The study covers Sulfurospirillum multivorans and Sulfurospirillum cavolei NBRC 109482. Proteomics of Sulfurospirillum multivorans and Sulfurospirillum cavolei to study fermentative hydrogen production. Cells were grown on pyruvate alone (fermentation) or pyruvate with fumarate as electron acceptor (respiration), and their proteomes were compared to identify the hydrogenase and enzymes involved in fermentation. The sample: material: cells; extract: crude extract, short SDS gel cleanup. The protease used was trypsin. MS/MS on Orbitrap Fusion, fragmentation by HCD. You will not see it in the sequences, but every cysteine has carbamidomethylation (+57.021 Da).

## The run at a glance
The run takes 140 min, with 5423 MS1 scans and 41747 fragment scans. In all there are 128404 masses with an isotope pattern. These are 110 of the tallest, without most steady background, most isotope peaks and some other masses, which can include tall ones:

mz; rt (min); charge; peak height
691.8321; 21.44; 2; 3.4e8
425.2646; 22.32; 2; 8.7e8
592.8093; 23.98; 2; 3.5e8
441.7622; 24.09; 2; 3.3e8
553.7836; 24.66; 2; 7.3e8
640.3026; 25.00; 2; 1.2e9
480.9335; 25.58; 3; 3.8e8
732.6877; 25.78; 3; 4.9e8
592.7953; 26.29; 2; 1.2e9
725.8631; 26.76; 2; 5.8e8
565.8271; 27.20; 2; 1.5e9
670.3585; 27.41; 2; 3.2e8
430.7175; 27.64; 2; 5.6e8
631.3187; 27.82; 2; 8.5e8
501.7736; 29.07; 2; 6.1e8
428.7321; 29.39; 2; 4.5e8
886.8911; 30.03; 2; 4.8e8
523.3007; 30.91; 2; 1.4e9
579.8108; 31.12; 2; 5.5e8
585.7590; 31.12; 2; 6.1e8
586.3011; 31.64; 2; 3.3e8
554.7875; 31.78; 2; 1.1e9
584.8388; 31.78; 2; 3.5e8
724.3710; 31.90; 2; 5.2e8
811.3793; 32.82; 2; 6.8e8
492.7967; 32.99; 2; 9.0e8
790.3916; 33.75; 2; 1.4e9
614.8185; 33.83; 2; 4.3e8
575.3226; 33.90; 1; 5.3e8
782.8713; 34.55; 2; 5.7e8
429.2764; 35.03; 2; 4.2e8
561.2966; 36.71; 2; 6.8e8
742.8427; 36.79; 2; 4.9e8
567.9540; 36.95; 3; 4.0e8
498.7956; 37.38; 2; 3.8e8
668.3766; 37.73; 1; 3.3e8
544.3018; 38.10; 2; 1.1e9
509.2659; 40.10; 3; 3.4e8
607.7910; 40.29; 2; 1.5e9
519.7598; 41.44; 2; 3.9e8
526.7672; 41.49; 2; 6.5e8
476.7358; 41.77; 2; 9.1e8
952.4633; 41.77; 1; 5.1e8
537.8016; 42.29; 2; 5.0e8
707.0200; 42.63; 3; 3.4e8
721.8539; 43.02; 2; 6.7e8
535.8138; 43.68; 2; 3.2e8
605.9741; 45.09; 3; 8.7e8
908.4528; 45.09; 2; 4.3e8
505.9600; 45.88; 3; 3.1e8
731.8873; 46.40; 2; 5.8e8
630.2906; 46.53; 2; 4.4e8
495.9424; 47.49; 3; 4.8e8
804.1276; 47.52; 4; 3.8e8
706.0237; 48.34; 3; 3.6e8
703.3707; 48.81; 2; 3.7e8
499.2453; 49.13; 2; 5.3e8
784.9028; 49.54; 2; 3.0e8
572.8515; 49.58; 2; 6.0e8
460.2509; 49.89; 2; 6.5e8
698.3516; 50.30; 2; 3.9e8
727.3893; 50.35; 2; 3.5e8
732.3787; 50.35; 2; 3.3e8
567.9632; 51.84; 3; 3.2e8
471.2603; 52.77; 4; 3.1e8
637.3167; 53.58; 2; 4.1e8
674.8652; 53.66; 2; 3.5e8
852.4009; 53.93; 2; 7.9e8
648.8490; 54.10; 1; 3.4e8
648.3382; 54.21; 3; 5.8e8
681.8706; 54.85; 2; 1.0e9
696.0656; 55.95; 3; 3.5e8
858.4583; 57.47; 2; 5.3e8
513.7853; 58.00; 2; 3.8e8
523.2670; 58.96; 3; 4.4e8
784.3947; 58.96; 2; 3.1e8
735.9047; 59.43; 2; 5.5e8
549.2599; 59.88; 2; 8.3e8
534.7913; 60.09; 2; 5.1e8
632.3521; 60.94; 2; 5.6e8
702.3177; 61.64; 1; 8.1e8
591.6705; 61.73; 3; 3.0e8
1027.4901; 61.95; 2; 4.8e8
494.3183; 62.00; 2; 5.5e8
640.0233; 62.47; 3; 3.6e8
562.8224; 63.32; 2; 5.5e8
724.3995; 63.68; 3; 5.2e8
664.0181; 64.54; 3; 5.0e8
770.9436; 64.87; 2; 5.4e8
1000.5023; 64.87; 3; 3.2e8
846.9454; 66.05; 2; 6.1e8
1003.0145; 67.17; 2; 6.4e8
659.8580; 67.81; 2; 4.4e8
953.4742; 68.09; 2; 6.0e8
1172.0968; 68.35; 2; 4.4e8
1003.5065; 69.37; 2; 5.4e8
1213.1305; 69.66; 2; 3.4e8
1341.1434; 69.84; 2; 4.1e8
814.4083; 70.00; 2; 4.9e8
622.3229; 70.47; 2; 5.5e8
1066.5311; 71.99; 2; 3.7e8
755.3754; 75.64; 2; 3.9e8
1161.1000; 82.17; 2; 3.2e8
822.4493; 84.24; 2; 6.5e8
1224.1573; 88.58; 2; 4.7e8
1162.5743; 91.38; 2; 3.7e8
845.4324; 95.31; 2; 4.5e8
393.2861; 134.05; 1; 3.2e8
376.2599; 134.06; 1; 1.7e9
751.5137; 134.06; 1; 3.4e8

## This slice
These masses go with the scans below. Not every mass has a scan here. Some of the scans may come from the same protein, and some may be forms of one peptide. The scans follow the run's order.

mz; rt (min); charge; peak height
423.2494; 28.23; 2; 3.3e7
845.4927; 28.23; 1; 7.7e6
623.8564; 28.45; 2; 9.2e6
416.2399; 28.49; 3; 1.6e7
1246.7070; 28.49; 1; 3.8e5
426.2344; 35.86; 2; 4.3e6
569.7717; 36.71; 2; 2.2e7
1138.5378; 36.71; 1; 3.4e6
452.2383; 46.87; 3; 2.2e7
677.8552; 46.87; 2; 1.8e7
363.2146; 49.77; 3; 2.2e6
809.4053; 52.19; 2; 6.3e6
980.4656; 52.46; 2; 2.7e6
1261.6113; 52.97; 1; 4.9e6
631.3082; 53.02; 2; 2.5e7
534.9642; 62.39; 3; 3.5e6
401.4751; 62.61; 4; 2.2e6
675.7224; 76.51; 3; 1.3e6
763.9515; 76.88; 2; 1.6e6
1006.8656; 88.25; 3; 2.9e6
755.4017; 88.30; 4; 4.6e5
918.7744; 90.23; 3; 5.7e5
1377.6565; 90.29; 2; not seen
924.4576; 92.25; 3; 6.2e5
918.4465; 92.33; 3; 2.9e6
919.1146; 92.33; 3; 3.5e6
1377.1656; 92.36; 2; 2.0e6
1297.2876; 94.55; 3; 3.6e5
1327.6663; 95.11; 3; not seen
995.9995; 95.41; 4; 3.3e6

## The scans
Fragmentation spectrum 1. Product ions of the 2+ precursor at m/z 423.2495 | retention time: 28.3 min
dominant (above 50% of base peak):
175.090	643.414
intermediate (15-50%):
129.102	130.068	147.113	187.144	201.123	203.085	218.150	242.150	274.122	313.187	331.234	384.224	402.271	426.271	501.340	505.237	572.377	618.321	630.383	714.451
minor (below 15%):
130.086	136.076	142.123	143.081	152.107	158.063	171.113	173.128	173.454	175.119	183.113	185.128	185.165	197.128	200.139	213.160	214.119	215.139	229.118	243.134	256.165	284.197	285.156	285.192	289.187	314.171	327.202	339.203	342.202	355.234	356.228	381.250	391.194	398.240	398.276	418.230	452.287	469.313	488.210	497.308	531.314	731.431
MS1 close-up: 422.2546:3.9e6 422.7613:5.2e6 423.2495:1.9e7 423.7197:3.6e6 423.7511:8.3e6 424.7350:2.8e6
Fragment ions: 129.102 is y1-H2O, 130.086 is y1-NH3, 143.081 is int. AA, 147.113 is y1, 171.113 is int. AV, 175.090 is a2, 185.128 is int. AL, 200.139 is y2-H2O, 201.123 is y2-NH3, 203.085 is b2, 214.119 is int. AAA, 218.150 is y2, 242.150 is int. AAV, 256.165 is int. ALA, 274.122 is b3, 284.197 is int. VAL, 313.187 is int. AAAV, 331.234 is y3, 355.234 is int. AVAL, 402.271 is y4, 501.340 is y5, 572.377 is y6, 643.414 is y7, 714.451 is y8
Assignment: MAAAVALAK (prob. 99%)
Source protein: NADP-dependent malic enzyme (maeB, A0AA86AQ67)

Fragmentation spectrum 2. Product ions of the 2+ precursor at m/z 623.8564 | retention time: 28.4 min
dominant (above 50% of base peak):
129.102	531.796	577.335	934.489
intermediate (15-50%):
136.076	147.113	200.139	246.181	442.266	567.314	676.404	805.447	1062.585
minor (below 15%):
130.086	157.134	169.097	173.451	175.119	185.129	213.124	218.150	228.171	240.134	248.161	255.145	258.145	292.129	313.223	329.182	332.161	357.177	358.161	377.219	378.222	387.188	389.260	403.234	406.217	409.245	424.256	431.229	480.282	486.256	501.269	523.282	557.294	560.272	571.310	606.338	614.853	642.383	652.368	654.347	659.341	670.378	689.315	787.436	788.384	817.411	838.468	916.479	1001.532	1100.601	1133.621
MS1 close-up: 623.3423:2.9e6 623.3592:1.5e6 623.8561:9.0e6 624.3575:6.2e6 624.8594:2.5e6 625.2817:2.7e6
Fragment ions: 129.102 is y1-H2O, 130.086 is y1-NH3, 136.076 is immonium Y, 147.113 is y1, 157.134 is a2, 169.097 is int. PA, 185.129 is b2, 200.139 is int. AK, 228.171 is y2-H2O, 240.134 is int. KE-H2O, 246.181 is y2, 258.145 is int. KE, 313.223 is b3, 329.182 is int. AKE, 332.161 is int. PAY, 358.161 is int. EEV, 387.188 is int. KEE, 409.245 is y3, 424.256 is b4-H2O, 431.229 is int. VPAY, 442.266 is b4, 480.282 is y4, 486.256 is int. KEEV, 501.269 is b9^2, 523.282 is y9-NH3^2, 531.796 is y9^2, 567.314 is y10^2, 571.310 is b5, 577.335 is y5, 614.853 is precursor-H2O^2, 642.383 is a6, 652.368 is b6-H2O, 670.378 is b6, 676.404 is y6, 787.436 is y7-H2O, 805.447 is y7, 838.468 is b8, 916.479 is y8-H2O, 934.489 is y8, 1001.532 is b9, 1062.585 is y9, 1100.601 is b10, 1133.621 is y10
Assignment: LAKEEVPAYVK (prob. 99%)
Source protein: NADP-dependent malic enzyme (maeB, A0AA86AQ67)

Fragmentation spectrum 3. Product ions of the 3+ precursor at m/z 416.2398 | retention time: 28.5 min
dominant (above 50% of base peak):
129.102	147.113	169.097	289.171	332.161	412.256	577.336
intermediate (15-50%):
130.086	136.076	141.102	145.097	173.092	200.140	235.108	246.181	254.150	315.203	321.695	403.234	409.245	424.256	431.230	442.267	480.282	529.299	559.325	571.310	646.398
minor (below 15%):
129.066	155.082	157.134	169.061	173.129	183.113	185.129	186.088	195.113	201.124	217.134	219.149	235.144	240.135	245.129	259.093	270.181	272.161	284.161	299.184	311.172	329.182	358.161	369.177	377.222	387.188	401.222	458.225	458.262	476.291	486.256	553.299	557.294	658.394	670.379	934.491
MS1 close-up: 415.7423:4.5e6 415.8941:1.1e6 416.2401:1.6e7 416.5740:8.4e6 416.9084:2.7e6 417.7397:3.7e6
Same neutral mass as scan 2, in a different charge state and at about the same time. The peaks in common include scan 2's b5, b6, y1, y2, y3, y4, y5 and y8.
Fragment ions: 129.102 is y1-H2O, 130.086 is y1-NH3, 136.076 is immonium Y, 147.113 is y1, 157.134 is a2, 185.129 is b2, 246.181 is y2, 289.171 is y5^2, 311.172 is int. AKE-H2O, 329.182 is int. AKE, 332.161 is int. PAY, 358.161 is int. EEV, 369.177 is int. KEE-H2O, 387.188 is int. KEE, 409.245 is y3, 424.256 is b4-H2O, 431.230 is int. VPAY, 442.267 is b4, 458.225 is int. AKEE, 480.282 is y4, 486.256 is int. KEEV, 553.299 is b5-H2O, 571.310 is b5, 577.336 is y5, 670.379 is b6, 934.491 is y8
Assignment: LAKEEVPAYVK (prob. 99%)
Source protein: NADP-dependent malic enzyme (maeB, A0AA86AQ67)
Further peaks fit a co-eluting peptide: ATVFPPAK (2+, m/z 415.74): 173.092 is b2, 272.161 is b3, 315.203 is y3, 412.256 is y4, 559.325 is y5, 658.394 is y6

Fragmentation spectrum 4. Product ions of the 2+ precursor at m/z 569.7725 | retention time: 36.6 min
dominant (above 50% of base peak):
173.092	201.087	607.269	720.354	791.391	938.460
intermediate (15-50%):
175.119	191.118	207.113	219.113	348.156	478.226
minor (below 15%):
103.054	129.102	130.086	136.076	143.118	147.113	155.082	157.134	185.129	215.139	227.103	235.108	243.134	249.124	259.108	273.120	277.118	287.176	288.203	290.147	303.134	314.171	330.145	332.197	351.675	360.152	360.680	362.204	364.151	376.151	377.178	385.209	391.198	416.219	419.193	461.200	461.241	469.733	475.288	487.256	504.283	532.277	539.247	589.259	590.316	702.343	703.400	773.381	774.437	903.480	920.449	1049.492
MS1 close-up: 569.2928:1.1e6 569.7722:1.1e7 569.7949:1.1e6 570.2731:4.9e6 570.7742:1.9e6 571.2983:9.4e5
Fragment ions: 157.134 is int. AL-CO, 173.092 is a2, 175.119 is y1, 185.129 is int. AL, 191.118 is int. FA-CO, 201.087 is b2, 215.139 is int. LE-CO, 219.113 is int. FA, 243.134 is int. LE, 249.124 is int. EF-CO, 259.108 is int. EF-H2O, 273.120 is y2-NH3, 277.118 is int. EF, 290.147 is y2, 314.171 is int. ALE, 330.145 is b3-H2O, 332.197 is int. FAL, 348.156 is b3, 351.675 is y6-H2O^2, 360.152 is y3-NH3, 360.680 is y6^2, 377.178 is y3, 391.198 is a4, 419.193 is b4, 461.200 is y4-NH3, 461.241 is int. EFAL, 469.733 is y8^2, 478.226 is y4, 504.283 is a5, 532.277 is b5, 589.259 is y5-H2O, 607.269 is y5, 702.343 is y6-H2O, 720.354 is y6, 773.381 is y7-H2O, 791.391 is y7, 920.449 is y8-H2O, 938.460 is y8, 1049.492 is y9-H2O
Assignment: AEFALETSDR (prob. 99%)
Source protein: NADP-dependent malic enzyme (maeB, A0AA86AQ67)
Further peaks fit a co-eluting peptide: AYEALDISQK (2+, m/z 569.29): 147.113 is y1, 235.108 is b2, 362.204 is y3, 364.151 is b3, 475.288 is y4, 590.316 is y5, 703.400 is y6, 774.437 is y7, 903.480 is y8

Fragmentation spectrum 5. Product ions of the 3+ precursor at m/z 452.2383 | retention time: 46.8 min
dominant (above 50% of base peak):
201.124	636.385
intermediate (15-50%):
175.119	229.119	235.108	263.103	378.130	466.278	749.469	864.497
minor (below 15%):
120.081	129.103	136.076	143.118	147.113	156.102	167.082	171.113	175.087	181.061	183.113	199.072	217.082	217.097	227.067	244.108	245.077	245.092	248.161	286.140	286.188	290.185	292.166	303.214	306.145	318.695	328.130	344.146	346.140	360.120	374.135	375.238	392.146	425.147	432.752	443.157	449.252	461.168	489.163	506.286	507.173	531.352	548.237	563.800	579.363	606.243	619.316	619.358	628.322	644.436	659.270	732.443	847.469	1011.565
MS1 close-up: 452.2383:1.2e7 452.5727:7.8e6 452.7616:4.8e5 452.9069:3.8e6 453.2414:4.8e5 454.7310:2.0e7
Fragment ions: 120.081 is immonium F, 136.076 is immonium Y, 143.118 is int. IG-CO, 171.113 is int. IG, 175.119 is y1, 201.124 is a2, 217.082 is int. ED-CO, 227.067 is int. ED-H2O, 229.119 is b2, 235.108 is int. DF-CO, 245.077 is int. ED, 263.103 is int. DF, 286.140 is int. DIG, 286.188 is y2-NH3, 290.185 is y4^2, 292.166 is int. YK, 303.214 is y2, 318.695 is y5^2, 344.146 is b3, 374.135 is int. EDF-H2O, 375.238 is y6^2, 378.130 is int. DFD, 392.146 is int. EDF, 432.752 is y7^2, 449.252 is y3-NH3, 466.278 is y3, 506.286 is y8^2, 507.173 is int. EDFD, 563.800 is y9^2, 579.363 is y4, 606.243 is b5, 619.316 is y10-H2O^2, 619.358 is y5-NH3, 628.322 is y10^2, 636.385 is y5, 732.443 is y6-NH3, 749.469 is y6, 847.469 is y7-NH3, 864.497 is y7, 1011.565 is y8
Assignment: VEDFDIGLYKR (prob. 99%)
Source protein: NADP-dependent malic enzyme (maeB, A0AA86AQ67)

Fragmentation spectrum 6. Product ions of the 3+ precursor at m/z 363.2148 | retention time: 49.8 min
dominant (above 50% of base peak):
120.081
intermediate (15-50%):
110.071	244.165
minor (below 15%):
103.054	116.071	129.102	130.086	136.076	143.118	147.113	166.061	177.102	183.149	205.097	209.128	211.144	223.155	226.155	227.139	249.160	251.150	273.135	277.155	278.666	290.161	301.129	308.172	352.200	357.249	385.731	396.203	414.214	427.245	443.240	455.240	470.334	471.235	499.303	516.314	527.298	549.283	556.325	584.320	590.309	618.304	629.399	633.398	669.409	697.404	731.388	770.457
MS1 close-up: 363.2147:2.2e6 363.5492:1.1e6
Fragment ions: 110.071 is immonium H, 120.081 is immonium F, 129.102 is y1-H2O, 130.086 is y1-NH3, 136.076 is immonium Y, 147.113 is y1, 177.102 is a2, 183.149 is int. IP-CO, 205.097 is b2, 211.144 is int. IP, 223.155 is int. IH-CO, 226.155 is y2-H2O, 227.139 is y2-NH3, 244.165 is y2, 249.160 is int. YI-CO, 251.150 is int. IH, 273.135 is int. HY-CO, 277.155 is int. YI, 301.129 is int. HY, 308.172 is int. GIH, 357.249 is y3, 385.731 is y6^2, 414.214 is int. IHY, 427.245 is a4, 455.240 is b4, 470.334 is y4, 471.235 is int. GIHY, 527.298 is int. IHYI, 590.309 is a5, 618.304 is b5, 633.398 is y5, 731.388 is b6, 770.457 is y6
Assignment: FGIHYIIPK (prob. 99%)
Source protein: NADP-dependent malic enzyme (maeB, A0AA86AQ67)

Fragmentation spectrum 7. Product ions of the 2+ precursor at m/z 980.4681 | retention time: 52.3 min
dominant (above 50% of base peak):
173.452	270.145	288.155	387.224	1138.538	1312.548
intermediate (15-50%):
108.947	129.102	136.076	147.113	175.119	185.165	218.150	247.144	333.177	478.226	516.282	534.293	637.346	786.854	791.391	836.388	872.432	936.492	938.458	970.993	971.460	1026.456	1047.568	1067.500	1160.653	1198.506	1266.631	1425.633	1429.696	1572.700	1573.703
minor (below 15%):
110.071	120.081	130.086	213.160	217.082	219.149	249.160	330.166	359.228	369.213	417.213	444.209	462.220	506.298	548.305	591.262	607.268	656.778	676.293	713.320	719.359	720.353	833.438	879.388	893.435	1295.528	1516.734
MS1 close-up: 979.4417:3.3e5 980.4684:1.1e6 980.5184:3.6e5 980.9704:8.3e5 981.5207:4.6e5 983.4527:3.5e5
Compared with scan 4, the neutral mass is about 821.39 Da heavier. Recurring here: scan 4's y1, y4, y5, y6, y7 and y8.
Fragment ions: 120.081 is immonium F, 136.076 is immonium Y, 175.119 is y1, 217.082 is b2, 330.166 is b3, 444.209 is b4, 478.226 is y4, 607.268 is y5, 676.293 is b6-H2O, 720.353 is y6, 791.391 is y7, 872.432 is y15^2, 893.435 is b8, 938.458 is y8, 971.460 is precursor-H2O^2, 1067.500 is y9, 1138.538 is y10, 1266.631 is y11, 1429.696 is y12, 1516.734 is y13
Assignment: TDLNSYKAEFALETSDR (prob. 99%)
Source protein: NADP-dependent malic enzyme (maeB, A0AA86AQ67)
Further peaks fit a co-eluting peptide: SSIVFLNGDFCKEEDAK (2+, m/z 979.96): 147.113 is y1, 218.150 is y2, 288.155 is b3, 333.177 is y3, 387.224 is b4, 462.220 is y4, 534.293 is b5, 591.262 is y5, 719.359 is y6, 879.388 is y7, 1026.456 is y8, 1198.506 is y10, 1312.548 is y11, 1425.633 is y12, 1572.700 is y13

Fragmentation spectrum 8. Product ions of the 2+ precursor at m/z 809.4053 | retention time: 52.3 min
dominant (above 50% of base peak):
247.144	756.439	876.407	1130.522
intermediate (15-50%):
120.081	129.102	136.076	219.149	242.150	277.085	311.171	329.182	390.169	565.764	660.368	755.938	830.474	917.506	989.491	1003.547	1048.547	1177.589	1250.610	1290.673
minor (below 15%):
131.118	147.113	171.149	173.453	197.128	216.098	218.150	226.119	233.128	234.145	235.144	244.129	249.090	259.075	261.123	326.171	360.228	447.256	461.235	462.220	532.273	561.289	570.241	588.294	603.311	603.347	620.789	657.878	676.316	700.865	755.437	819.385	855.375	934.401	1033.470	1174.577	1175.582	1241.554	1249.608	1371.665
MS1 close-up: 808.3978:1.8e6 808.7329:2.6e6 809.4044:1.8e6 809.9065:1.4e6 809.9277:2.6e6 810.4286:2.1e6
Fragment ions: 120.081 is immonium F, 129.102 is y1-H2O, 147.113 is y1, 219.149 is a2, 247.144 is b2, 326.171 is int. PVE, 360.228 is b3, 462.220 is y4, 561.289 is y5, 565.764 is y10^2, 570.241 is int. PVEED, 620.789 is y11-H2O^2, 676.316 is y6, 934.401 is y8, 1033.470 is y9, 1130.522 is y10, 1241.554 is y11-NH3, 1371.665 is y12
Assignment: FVIQPVEEDVADEK (prob. 98%)
Source protein: Uncharacterized protein (SMUL_2307, A0AA86E0C5)
Further peaks fit a co-eluting peptide: M[+15.9949]ELLNSLDKNPYIGSEAANEAK (3+, m/z 808.40): 218.150 is y2, 277.085 is b2, 390.169 is b3, 461.235 is y4, 532.273 is y5, 603.311 is y6, 819.385 is y8, 876.407 is y9, 989.491 is y10, 1174.577 is b10, 1249.608 is y12

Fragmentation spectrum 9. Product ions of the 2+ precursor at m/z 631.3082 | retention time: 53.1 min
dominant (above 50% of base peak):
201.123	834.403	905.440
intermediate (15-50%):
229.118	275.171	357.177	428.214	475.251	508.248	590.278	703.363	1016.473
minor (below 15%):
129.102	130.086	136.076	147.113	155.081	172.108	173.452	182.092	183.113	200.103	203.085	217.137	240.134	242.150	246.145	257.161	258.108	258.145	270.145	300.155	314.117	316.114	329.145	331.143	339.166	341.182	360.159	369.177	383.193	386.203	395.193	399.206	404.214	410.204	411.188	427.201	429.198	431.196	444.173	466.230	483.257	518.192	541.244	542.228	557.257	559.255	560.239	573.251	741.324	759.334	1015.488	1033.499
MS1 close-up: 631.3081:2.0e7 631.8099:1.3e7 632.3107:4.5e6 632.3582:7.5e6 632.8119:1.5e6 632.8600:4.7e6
Fragment ions: 129.102 is y1-H2O, 130.086 is y1-NH3, 147.113 is y1, 172.108 is int. QA-CO, 200.103 is int. QA, 201.123 is a2, 203.085 is int. AM, 229.118 is b2, 242.150 is int. LQ, 257.161 is y2-H2O, 258.108 is int. EQ, 258.145 is y2-NH3, 275.171 is y2, 300.155 is int. IDA, 316.114 is int. DAE, 329.145 is int. AEQ, 331.143 is int. QAM, 339.166 is b3-H2O, 357.177 is b3, 360.159 is int. MID, 386.203 is y3-H2O, 404.214 is y3, 410.204 is b4-H2O, 411.188 is b4-NH3, 428.214 is b4, 429.198 is int. IDAE, 431.196 is int. AMID, 444.173 is int. DAEQ, 475.251 is y4, 508.248 is y9-H2O^2, 541.244 is b5-H2O, 542.228 is b5-NH3, 559.255 is b5, 573.251 is y5-NH3, 590.278 is y5, 703.363 is y6, 834.403 is y7, 905.440 is y8, 1015.488 is y9-H2O, 1016.473 is y9-NH3, 1033.499 is y9
Assignment: DLQAMIDAEQK (prob. 99%)
Source protein: NADP-dependent malic enzyme (maeB, A0AA86AQ67)

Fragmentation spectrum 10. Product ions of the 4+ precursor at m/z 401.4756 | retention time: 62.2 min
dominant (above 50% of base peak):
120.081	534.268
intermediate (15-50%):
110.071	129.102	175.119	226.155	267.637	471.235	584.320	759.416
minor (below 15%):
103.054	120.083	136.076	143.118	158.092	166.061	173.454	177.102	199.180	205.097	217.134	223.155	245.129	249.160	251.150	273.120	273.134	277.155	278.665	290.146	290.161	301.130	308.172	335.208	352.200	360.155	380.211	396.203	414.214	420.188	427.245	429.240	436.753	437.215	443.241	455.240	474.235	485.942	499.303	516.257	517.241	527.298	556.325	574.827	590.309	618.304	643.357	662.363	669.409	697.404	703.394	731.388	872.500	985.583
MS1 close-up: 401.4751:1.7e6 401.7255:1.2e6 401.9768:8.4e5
Against scan 6, this peptide measures about 515.25 Da heavier. Shared peaks include that scan's b2, b4, b5 and b6. Moved by the same mass, divided by the ion's charge: that scan's y1 to 662.363 (y5 here), y2 to 759.416 (y6 here), y3 to 872.500 (y7 here), y4 to 985.583 (y8 here), y6^2 to 643.357 (y10^2 here).
Fragment ions: 110.071 is immonium H, 120.081 is immonium F, 136.076 is immonium Y, 158.092 is y1-NH3, 175.119 is y1, 177.102 is a2, 205.097 is b2, 217.134 is int. PF-CO, 223.155 is int. IH-CO, 226.155 is int. PK, 245.129 is int. PF, 249.160 is int. YI-CO, 251.150 is int. IH, 267.637 is y4^2, 273.120 is y2-NH3, 273.134 is int. HY-CO, 277.155 is int. YI, 290.146 is y2, 301.130 is int. HY, 308.172 is int. GIH, 360.155 is int. PFD, 380.211 is y6^2, 414.214 is int. IHY, 420.188 is y3-NH3, 427.245 is a4, 429.240 is y10^3, 436.753 is y7^2, 437.215 is y3, 455.240 is b4, 471.235 is int. GIHY, 485.942 is y12^3, 516.257 is y4-H2O, 517.241 is y4-NH3, 527.298 is int. IHYI, 534.268 is y4, 574.827 is y9^2, 590.309 is a5, 618.304 is b5, 643.357 is y10^2, 662.363 is y5, 703.394 is a6, 731.388 is b6, 759.416 is y6, 872.500 is y7, 985.583 is y8
Assignment: FGIHYIIPKPFDR (prob. 99%)
Source protein: NADP-dependent malic enzyme (maeB, A0AA86AQ67)

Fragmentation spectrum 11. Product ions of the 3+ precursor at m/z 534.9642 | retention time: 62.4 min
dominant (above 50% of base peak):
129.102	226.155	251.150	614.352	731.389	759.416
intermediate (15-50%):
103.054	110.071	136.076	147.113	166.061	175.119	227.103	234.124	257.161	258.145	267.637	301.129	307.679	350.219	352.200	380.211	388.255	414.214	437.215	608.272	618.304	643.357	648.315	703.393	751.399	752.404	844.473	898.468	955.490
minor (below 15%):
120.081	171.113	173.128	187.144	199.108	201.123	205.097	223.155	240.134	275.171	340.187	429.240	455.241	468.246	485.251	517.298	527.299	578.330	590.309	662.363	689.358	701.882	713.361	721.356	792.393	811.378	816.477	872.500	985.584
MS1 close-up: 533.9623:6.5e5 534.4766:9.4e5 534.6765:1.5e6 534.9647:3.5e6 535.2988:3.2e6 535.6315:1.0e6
Same neutral mass as scan 10, at another charge and at about the same time. Recurring here: that scan's y4^2, y5, y6, y6^2, y7, y8, y10^2 and y10^3.
Fragment ions: 110.071 is immonium H, 120.081 is immonium F, 136.076 is immonium Y, 175.119 is y1, 205.097 is b2, 267.637 is y4^2, 380.211 is y6^2, 414.214 is int. IHY, 429.240 is y10^3, 437.215 is y3, 455.241 is b4, 527.299 is int. IHYI, 590.309 is a5, 618.304 is b5, 643.357 is y10^2, 662.363 is y5, 703.393 is a6, 731.389 is b6, 759.416 is y6, 816.477 is a7, 844.473 is b7, 872.500 is y7, 985.584 is y8
Assignment: FGIHYIIPKPFDR (prob. 99%)
Source protein: NADP-dependent malic enzyme (maeB, A0AA86AQ67)

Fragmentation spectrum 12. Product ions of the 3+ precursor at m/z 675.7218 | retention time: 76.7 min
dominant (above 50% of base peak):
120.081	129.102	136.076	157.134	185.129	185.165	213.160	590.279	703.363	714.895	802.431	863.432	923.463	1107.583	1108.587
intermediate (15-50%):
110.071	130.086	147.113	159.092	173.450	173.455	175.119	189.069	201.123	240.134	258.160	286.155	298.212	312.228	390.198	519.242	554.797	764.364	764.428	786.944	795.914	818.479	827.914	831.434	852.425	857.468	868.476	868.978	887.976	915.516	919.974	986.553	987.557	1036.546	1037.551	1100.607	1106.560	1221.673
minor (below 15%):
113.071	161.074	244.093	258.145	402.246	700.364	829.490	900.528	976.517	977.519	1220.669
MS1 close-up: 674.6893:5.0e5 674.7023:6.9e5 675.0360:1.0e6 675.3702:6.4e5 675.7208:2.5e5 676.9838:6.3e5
Fragment ions: 159.092 is immonium W, 175.119 is y1, 185.165 is a2, 213.160 is b2, 312.228 is b3, 402.246 is y4, 714.895 is y15^2, 764.428 is y16^2, 829.490 is y8, 857.468 is y17^2, 900.528 is y9, 1100.607 is y11
Assignment: VLVWVSAAVAEAAIKDGVAR (prob. 90%)
Source protein: NADP-dependent malic enzyme (maeB, A0AA86AQ67)

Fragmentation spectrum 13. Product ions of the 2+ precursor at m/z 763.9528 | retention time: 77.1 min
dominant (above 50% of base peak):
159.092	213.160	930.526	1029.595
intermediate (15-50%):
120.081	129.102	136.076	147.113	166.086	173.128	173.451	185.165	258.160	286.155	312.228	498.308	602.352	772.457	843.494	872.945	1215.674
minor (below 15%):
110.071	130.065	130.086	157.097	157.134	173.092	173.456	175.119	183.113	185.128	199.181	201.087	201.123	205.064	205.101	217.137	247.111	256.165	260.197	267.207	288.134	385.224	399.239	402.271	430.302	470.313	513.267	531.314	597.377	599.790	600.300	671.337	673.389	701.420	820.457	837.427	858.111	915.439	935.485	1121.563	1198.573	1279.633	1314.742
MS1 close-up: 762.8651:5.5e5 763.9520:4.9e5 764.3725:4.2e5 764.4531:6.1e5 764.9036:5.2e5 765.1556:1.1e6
Against scan 12, the neutral mass is about 498.25 Da lighter. Recurring here: that scan's b2 and b3. Moved by the same mass: that scan's y9 to 402.271 (y4 here), y11 to 602.352 (y6 here).
Fragment ions: 129.102 is y1-H2O, 130.086 is y1-NH3, 147.113 is y1, 157.134 is int. AI-CO, 159.092 is immonium W, 173.092 is int. AE-CO, 185.128 is int. AI, 185.165 is a2, 201.087 is int. AE, 213.160 is b2, 256.165 is int. AAI, 258.160 is int. VW-CO, 260.197 is y2, 286.155 is int. VW, 312.228 is b3, 385.224 is int. VWV, 399.239 is int. LVW, 402.271 is y4, 470.313 is a4, 498.308 is b4, 531.314 is y5, 597.377 is b5, 602.352 is y6, 701.420 is y7, 772.457 is y8, 843.494 is y9, 930.526 is y10, 1029.595 is y11, 1215.674 is y12, 1314.742 is y13
Assignment: VLVWVSAAVAEAAIK (prob. 99%)
Source protein: NADP-dependent malic enzyme (maeB, A0AA86AQ67)

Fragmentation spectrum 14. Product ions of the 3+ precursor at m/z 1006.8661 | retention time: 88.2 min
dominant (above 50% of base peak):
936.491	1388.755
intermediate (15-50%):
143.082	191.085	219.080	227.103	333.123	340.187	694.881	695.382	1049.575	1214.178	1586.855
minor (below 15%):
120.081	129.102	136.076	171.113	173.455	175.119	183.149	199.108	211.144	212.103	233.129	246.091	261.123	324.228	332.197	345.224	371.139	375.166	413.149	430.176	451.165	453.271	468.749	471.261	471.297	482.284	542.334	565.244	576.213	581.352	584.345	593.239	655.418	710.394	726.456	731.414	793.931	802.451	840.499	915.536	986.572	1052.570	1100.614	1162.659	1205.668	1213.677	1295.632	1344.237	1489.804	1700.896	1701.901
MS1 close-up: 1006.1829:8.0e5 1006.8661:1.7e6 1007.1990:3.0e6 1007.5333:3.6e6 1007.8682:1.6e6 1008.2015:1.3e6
Fragment ions: 120.081 is immonium F, 136.076 is immonium Y, 171.113 is int. AV, 175.119 is y1, 183.149 is int. PI-CO, 191.085 is a2, 199.108 is int. PT, 211.144 is int. PI, 212.103 is int. NP, 219.080 is b2, 227.103 is int. PE, 233.129 is int. PY-CO, 246.091 is int. MN, 261.123 is int. PY, 324.228 is int. PII, 332.197 is int. IFA, 333.123 is b3, 340.187 is int. PEI, 345.224 is y3, 375.166 is int. NPY, 413.149 is b4-NH3, 430.176 is b4, 453.271 is int. PEIL, 468.749 is y8^2, 471.261 is int. PYPI, 471.297 is int. PIIF, 482.284 is y4, 542.334 is int. PIIFA, 565.244 is a5, 576.213 is b5-NH3, 581.352 is y5, 584.345 is int. PYPII, 593.239 is b5, 655.418 is int. PIIFAL, 694.881 is y12^2, 695.382 is y12^2 M+1, 710.394 is y6, 731.414 is int. PYPIIF, 793.931 is y14^2, 936.491 is y8, 1049.575 is y9, 1162.659 is y10, 1213.677 is y22^2, 1214.178 is y22^2 M+1, 1388.755 is y12, 1489.804 is y13, 1586.855 is y14, 1700.896 is y15, 1701.901 is y15 M+1
Assignment: SMNPYPIIFALANPTPEILPEEVHAVR (prob. 99%)
Source protein: NADP-dependent malic enzyme (maeB, A0AA86AQ67)

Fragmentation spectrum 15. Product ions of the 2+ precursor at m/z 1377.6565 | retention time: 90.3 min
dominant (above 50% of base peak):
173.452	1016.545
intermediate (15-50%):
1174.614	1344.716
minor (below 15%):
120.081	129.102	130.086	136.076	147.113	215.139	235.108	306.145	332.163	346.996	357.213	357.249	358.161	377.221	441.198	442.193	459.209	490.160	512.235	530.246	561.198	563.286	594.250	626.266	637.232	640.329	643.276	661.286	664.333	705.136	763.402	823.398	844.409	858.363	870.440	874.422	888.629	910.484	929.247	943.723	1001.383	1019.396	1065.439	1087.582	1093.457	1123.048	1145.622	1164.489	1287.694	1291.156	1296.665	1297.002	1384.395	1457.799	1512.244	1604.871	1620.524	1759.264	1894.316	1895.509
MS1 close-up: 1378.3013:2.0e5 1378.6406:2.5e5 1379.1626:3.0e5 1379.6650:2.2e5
Fragment ions: 120.081 is immonium F, 129.102 is y1-H2O, 130.086 is y1-NH3, 147.113 is y1, 215.139 is b2, 357.213 is int. GVVT, 358.161 is int. LED, 377.221 is y3, 441.198 is b4-H2O, 459.209 is b4, 512.235 is b5-H2O, 530.246 is b5, 563.286 is y5, 643.276 is b6-H2O, 661.286 is b6, 664.333 is y6, 763.402 is y7, 1001.383 is b10-H2O, 1016.545 is y10, 1019.396 is b10, 1087.582 is y11, 1174.614 is y12, 1287.694 is y13, 1344.716 is y14, 1457.799 is y15, 1604.871 is y16
Assignment: TLEDAMN[+0.9840]GADMFLGLSAPGVVTGEMVK (prob. 90%)
Source protein: NADP-dependent malic enzyme (maeB, A0AA86AQ67)

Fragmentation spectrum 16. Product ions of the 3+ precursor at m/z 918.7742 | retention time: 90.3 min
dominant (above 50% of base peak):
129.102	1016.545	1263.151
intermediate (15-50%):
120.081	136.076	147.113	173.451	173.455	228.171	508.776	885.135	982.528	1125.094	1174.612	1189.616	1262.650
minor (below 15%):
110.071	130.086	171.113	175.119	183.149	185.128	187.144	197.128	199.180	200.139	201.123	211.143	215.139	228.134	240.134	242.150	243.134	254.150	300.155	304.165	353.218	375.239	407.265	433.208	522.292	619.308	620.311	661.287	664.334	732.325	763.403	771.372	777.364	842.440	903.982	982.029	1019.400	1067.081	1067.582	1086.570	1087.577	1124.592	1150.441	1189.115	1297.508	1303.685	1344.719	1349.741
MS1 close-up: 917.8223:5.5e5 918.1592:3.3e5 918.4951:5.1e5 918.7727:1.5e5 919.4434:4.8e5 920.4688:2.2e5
Same neutral mass as scan 15, in a different charge state and at about the same time. The peaks in common include that scan's b10, y1, y6, y7, y10, y11, y12 and y14.
Fragment ions: 120.081 is immonium F, 129.102 is y1-H2O, 130.086 is y1-NH3, 147.113 is y1, 187.144 is a2, 197.128 is b2-H2O, 215.139 is b2, 228.171 is y2-H2O, 254.150 is int. PGV, 353.218 is int. PGVV, 508.776 is y10^2, 661.287 is b6, 664.334 is y6, 763.403 is y7, 1016.545 is y10, 1019.400 is b10, 1087.577 is y11, 1150.441 is b11, 1174.612 is y12, 1297.508 is b12, 1344.719 is y14
Assignment: TLEDAMN[+0.9840]GADMFLGLSAPGVVTGEMVK (prob. 85%)
Source protein: NADP-dependent malic enzyme (maeB, A0AA86AQ67)

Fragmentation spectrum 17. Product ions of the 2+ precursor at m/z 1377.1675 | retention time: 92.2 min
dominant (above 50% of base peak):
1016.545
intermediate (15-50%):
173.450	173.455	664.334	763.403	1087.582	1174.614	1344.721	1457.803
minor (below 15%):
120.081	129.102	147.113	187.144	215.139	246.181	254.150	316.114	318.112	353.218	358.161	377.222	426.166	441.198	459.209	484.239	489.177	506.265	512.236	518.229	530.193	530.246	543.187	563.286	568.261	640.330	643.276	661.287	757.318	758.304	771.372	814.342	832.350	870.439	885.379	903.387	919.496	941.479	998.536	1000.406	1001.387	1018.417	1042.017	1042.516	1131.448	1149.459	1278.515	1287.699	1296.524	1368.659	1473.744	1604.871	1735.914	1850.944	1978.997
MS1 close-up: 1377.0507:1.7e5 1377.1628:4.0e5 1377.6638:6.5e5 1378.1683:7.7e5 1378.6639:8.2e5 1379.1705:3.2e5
Compared with scan 15, this peptide measures about 0.98 Da lighter. Shared peaks include scan 15's y7, y10, y11, y12, y13, y14, y15 and y16. Moved by the same mass: scan 15's b10 to 1018.417.
Fragment ions: 120.081 is immonium F, 129.102 is y1-H2O, 147.113 is y1, 187.144 is a2, 215.139 is b2, 246.181 is y2, 254.150 is int. PGV, 316.114 is int. EDA, 318.112 is int. DAM, 353.218 is int. PGVV, 358.161 is int. LED, 377.222 is y3, 441.198 is b4-H2O, 459.209 is b4, 506.265 is y4, 512.236 is b5-H2O, 530.246 is b5, 563.286 is y5, 643.276 is b6-H2O, 661.287 is b6, 664.334 is y6, 757.318 is b7-H2O, 758.304 is b7-NH3, 763.403 is y7, 814.342 is b8-H2O, 832.350 is b8, 885.379 is b9-H2O, 903.387 is b9, 919.496 is y9, 998.536 is y10-H2O, 1000.406 is b10-H2O, 1001.387 is b10-NH3, 1016.545 is y10, 1018.417 is b10, 1087.582 is y11, 1131.448 is b11-H2O, 1149.459 is b11, 1174.614 is y12, 1278.515 is b12-H2O, 1287.699 is y13, 1296.524 is b12, 1344.721 is y14, 1368.659 is precursor-NH3^2, 1457.803 is y15, 1604.871 is y16, 1735.914 is y17, 1850.944 is y18, 1978.997 is y20
Assignment: TLEDAMNGADMFLGLSAPGVVTGEMVK (prob. 99%)
Source protein: NADP-dependent malic enzyme (maeB, A0AA86AQ67)

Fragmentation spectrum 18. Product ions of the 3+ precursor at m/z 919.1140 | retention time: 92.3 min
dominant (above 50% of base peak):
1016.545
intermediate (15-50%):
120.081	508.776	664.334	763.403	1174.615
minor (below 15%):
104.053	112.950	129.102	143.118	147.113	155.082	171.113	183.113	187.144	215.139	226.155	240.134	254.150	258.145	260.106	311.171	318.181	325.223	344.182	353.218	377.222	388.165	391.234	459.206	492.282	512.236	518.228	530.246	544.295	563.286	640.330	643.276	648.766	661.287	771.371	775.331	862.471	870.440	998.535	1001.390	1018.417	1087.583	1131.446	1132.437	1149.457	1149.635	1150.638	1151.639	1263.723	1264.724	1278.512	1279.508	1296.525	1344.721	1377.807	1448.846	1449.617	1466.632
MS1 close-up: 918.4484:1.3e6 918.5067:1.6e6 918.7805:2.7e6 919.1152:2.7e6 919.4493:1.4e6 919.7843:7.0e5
Fragment ions: 104.053 is immonium M, 120.081 is immonium F, 129.102 is y1-H2O, 143.118 is int. LG-CO, 147.113 is y1, 155.082 is int. PG, 171.113 is int. LG, 187.144 is a2, 215.139 is b2, 240.134 is int. GLS-H2O, 254.150 is int. PGV, 258.145 is int. GLS, 318.181 is int. FLG, 344.182 is b3, 353.218 is int. PGVV, 377.222 is y3, 459.206 is b4, 508.776 is y10^2, 512.236 is b5-H2O, 530.246 is b5, 544.295 is y11^2, 563.286 is y5, 643.276 is b6-H2O, 661.287 is b6, 664.334 is y6, 763.403 is y7, 775.331 is b7, 862.471 is y8, 998.535 is y10-H2O, 1001.390 is b10-NH3, 1016.545 is y10, 1018.417 is b10, 1087.583 is y11, 1131.446 is b11-H2O, 1132.437 is b11-NH3, 1149.457 is b11, 1174.615 is y12, 1278.512 is b12-H2O, 1279.508 is b12-NH3, 1296.525 is b12, 1344.721 is y14, 1466.632 is b14
Assignment: TLEDAMNGADMFLGLSAPGVVTGEMVK at M+2 (prob. 99%)
Source protein: NADP-dependent malic enzyme (maeB, A0AA86AQ67)

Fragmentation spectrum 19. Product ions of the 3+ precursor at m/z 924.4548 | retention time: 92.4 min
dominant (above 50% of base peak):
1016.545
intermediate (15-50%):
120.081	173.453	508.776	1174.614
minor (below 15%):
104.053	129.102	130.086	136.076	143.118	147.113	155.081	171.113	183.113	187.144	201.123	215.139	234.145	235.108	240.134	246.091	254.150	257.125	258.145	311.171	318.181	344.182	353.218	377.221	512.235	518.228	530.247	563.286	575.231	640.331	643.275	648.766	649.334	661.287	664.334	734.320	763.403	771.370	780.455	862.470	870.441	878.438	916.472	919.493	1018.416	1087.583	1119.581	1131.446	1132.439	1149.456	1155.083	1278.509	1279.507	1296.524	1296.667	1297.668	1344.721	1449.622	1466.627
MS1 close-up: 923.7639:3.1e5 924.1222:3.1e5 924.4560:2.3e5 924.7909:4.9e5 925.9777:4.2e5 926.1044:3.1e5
Fragment ions: 104.053 is immonium M, 120.081 is immonium F, 129.102 is y1-H2O, 130.086 is y1-NH3, 143.118 is int. LG-CO, 147.113 is y1, 155.081 is int. PG, 171.113 is int. LG, 183.113 is int. LS-H2O, 187.144 is a2, 201.123 is int. LS, 215.139 is b2, 240.134 is int. GLS-H2O, 246.091 is int. MN, 254.150 is int. PGV, 258.145 is int. GLS, 318.181 is int. FLG, 344.182 is b3, 353.218 is int. PGVV, 377.221 is y3, 508.776 is y10^2, 512.235 is b5-H2O, 530.247 is b5, 563.286 is y5, 643.275 is b6-H2O, 661.287 is b6, 664.334 is y6, 763.403 is y7, 862.470 is y8, 919.493 is y9, 1016.545 is y10, 1018.416 is b10, 1087.583 is y11, 1174.614 is y12, 1344.721 is y14
Assignment: TLEDAMNGADM[+15.9949]FLGLSAPGVVTGEMVK at M+2 (prob. 90%)
Source protein: NADP-dependent malic enzyme (maeB, A0AA86AQ67)

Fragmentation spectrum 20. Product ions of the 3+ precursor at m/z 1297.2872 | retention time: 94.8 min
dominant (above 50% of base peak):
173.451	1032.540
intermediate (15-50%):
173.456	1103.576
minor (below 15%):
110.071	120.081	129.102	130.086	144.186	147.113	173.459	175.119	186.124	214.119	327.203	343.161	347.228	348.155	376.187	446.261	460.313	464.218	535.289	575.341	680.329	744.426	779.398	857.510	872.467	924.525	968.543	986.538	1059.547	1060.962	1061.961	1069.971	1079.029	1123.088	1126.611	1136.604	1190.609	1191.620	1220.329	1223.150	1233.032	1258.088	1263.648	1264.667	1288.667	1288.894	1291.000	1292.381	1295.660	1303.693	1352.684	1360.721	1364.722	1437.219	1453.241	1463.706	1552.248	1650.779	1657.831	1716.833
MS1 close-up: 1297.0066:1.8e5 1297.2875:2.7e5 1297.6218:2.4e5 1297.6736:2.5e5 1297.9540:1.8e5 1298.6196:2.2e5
Fragment ions: 120.081 is immonium F, 129.102 is y1-H2O, 130.086 is y1-NH3, 147.113 is y1, 348.155 is b3, 376.187 is y3-NH3, 680.329 is y6, 779.398 is y7, 968.543 is y10-CH4SO, 1032.540 is y10, 1060.962 is b20-NH3^2, 1103.576 is y11, 1126.611 is y12-CH4SO, 1190.609 is y12, 1191.620 is y12 M+1, 1303.693 is y13, 1360.721 is y14, 1463.706 is b13
Assignment: AEFALETSDRTLEDAMNGADMFLGLSAPGVVTGEM[+15.9949]VK at M+1 (prob. 75%); alternatively AEFALETSDRTLEDAMN[+0.9840]GADMFLGLSAPGVVTGEM[+15.9949]VK (prob. 15%)
Deamidation and a 13C precursor both add about 1 Da.
Source protein: NADP-dependent malic enzyme (maeB, A0AA86AQ67)

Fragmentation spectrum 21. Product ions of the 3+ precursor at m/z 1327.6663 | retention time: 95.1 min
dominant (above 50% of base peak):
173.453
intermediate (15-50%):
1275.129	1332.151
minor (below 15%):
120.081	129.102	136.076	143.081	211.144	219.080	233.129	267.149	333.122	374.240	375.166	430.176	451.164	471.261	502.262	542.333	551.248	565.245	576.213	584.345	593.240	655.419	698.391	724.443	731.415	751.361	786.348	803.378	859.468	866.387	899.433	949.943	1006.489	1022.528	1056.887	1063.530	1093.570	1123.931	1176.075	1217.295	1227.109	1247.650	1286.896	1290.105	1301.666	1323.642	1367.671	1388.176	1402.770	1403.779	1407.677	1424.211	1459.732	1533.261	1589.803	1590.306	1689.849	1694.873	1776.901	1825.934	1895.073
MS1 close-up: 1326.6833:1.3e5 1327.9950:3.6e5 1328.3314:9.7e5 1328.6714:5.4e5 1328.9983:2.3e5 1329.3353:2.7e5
Compared with scan 14, this peptide measures about 962.40 Da heavier. Shared peaks include scan 14's b2, b3, b4 and b5. Shifted by that mass, divided by the ion's charge: that scan's y8^2 to 949.943 (y17^2 here), y12^2 to 1176.075 (y21^2 here), y14^2 to 1275.129 (y23^2 here), y22^2 to 1694.873 (y31^2 here).
Fragment ions: 120.081 is immonium F, 136.076 is immonium Y, 211.144 is int. PI, 219.080 is b2, 333.122 is b3, 375.166 is int. NPY, 430.176 is b4, 471.261 is int. PYPI, 542.333 is int. PIIFA, 565.245 is a5, 576.213 is b5-NH3, 584.345 is int. PYPII, 593.240 is b5, 655.419 is int. PIIFAL, 731.415 is int. PYPIIF, 751.361 is y7, 786.348 is b7-NH3, 803.378 is b7, 866.387 is y8, 899.433 is b8-NH3, 949.943 is y17^2, 1006.489 is y18^2, 1063.530 is b9, 1176.075 is y21^2, 1247.650 is b11, 1275.129 is y23^2, 1301.666 is b12-NH3, 1323.642 is y24-NH3^2, 1332.151 is y24^2, 1367.671 is y25^2, 1424.211 is y26^2, 1459.732 is y27^2, 1533.261 is y28^2, 1589.803 is y29^2, 1590.306 is y29^2 M+1, 1694.873 is y31^2
Assignment: SMNPYPIIFALANPTPEILPEEVHAVRDDVMMGTGR (prob. 90%)
Source protein: NADP-dependent malic enzyme (maeB, A0AA86AQ67)

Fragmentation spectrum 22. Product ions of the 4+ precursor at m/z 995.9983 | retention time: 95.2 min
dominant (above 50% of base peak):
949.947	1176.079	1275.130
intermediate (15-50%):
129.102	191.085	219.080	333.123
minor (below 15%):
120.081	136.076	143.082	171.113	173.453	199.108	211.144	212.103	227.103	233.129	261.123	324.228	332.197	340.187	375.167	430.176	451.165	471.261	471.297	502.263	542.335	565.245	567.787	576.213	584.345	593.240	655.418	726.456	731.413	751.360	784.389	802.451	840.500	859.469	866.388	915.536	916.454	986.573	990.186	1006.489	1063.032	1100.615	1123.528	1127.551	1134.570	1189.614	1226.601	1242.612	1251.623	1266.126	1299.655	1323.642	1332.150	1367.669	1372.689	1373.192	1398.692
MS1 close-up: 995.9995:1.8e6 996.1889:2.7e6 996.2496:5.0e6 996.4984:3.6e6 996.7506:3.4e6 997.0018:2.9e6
Same neutral mass as scan 21, in a different charge state and at about the same time. Recurring here: that scan's y7, y8, y17^2, y18^2, y21^2, y23^2, y24^2 and y25^2.
Fragment ions: 120.081 is immonium F, 136.076 is immonium Y, 171.113 is int. AV, 191.085 is a2, 199.108 is int. PT, 211.144 is int. PI, 212.103 is int. NP, 219.080 is b2, 227.103 is int. PE, 233.129 is int. PY-CO, 261.123 is int. PY, 324.228 is int. PII, 332.197 is int. IFA, 333.123 is b3, 340.187 is int. PEI, 375.167 is int. NPY, 430.176 is b4, 471.261 is int. PYPI, 471.297 is int. PIIF, 542.335 is int. PIIFA, 565.245 is a5, 576.213 is b5-NH3, 584.345 is int. PYPII, 593.240 is b5, 655.418 is int. PIIFAL, 731.413 is int. PYPIIF, 751.360 is y7, 784.389 is y21^3, 866.388 is y8, 916.454 is b8, 949.947 is y17^2, 1006.489 is y18^2, 1063.032 is y19^2, 1127.551 is y20^2, 1134.570 is b10, 1176.079 is y21^2, 1226.601 is y22^2, 1266.126 is y23-H2O^2, 1275.130 is y23^2, 1323.642 is y24-NH3^2, 1332.150 is y24^2, 1367.669 is y25^2, 1373.192 is b25^2
Assignment: SMNPYPIIFALANPTPEILPEEVHAVRDDVMMGTGR (prob. 99%)
Source protein: NADP-dependent malic enzyme (maeB, A0AA86AQ67)
Further peaks fit a co-eluting peptide: KLFLTDDENLLVSVFKDDLTAFNAEK (3+, m/z 995.86): 1123.528 is y10, 1189.614 is b10, 1251.623 is y11, 1398.692 is y12

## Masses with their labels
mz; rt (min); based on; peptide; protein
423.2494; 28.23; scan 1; MAAAVALAK; maeB
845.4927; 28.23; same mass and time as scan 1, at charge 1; MAAAVALAK; maeB
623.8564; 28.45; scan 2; LAKEEVPAYVK; maeB
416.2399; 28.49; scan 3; LAKEEVPAYVK; maeB
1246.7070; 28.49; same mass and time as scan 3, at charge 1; LAKEEVPAYVK; maeB
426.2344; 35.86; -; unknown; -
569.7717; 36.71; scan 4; AEFALETSDR; maeB
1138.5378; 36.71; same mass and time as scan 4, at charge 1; AEFALETSDR; maeB
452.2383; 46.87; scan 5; VEDFDIGLYKR; maeB
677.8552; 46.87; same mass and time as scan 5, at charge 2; VEDFDIGLYKR; maeB
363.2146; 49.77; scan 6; FGIHYIIPK; maeB
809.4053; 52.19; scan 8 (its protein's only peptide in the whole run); FVIQPVEEDVADEK; Uncharacterized protein (A0AA86E0C5) (rests on one peptide)
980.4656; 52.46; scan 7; TDLNSYKAEFALETSDR; maeB
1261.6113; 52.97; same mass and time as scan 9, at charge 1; DLQAMIDAEQK; maeB
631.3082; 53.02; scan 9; DLQAMIDAEQK; maeB
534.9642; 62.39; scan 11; FGIHYIIPKPFDR; maeB
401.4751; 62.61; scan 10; FGIHYIIPKPFDR; maeB
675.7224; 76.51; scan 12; VLVWVSAAVAEAAIKDGVAR; maeB
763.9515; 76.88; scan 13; VLVWVSAAVAEAAIK; maeB
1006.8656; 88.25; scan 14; SMNPYPIIFALANPTPEILPEEVHAVR; maeB
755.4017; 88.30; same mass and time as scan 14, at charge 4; SMNPYPIIFALANPTPEILPEEVHAVR; maeB
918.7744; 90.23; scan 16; TLEDAMN[+0.9840]GADMFLGLSAPGVVTGEMVK; maeB
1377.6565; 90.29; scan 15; TLEDAMN[+0.9840]GADMFLGLSAPGVVTGEMVK; maeB
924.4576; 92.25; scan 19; TLEDAMNGADM[+15.9949]FLGLSAPGVVTGEMVK at M+2; maeB
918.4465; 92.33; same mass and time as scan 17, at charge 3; TLEDAMNGADMFLGLSAPGVVTGEMVK; maeB
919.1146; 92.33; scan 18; TLEDAMNGADMFLGLSAPGVVTGEMVK at M+2; maeB
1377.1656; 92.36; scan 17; TLEDAMNGADMFLGLSAPGVVTGEMVK; maeB
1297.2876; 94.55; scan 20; AEFALETSDRTLEDAMNGADMFLGLSAPGVVTGEM[+15.9949]VK at M+1 (uncertain); maeB
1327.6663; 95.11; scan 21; SMNPYPIIFALANPTPEILPEEVHAVRDDVMMGTGR; maeB
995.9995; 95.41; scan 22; SMNPYPIIFALANPTPEILPEEVHAVRDDVMMGTGR; maeB

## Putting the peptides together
- Scans 1, 2, 3, 4, 5, 6, 7, 9, 10, 11, 12, 13, 14, 15, 16, 17, 18, 19, 20, 21 and 22: 14 peptides of NADP-dependent malic enzyme (maeB, A0AA86AQ67). These scans cover residues 228-307, 341-360, 370-382 and 384-425 of its 425 residues.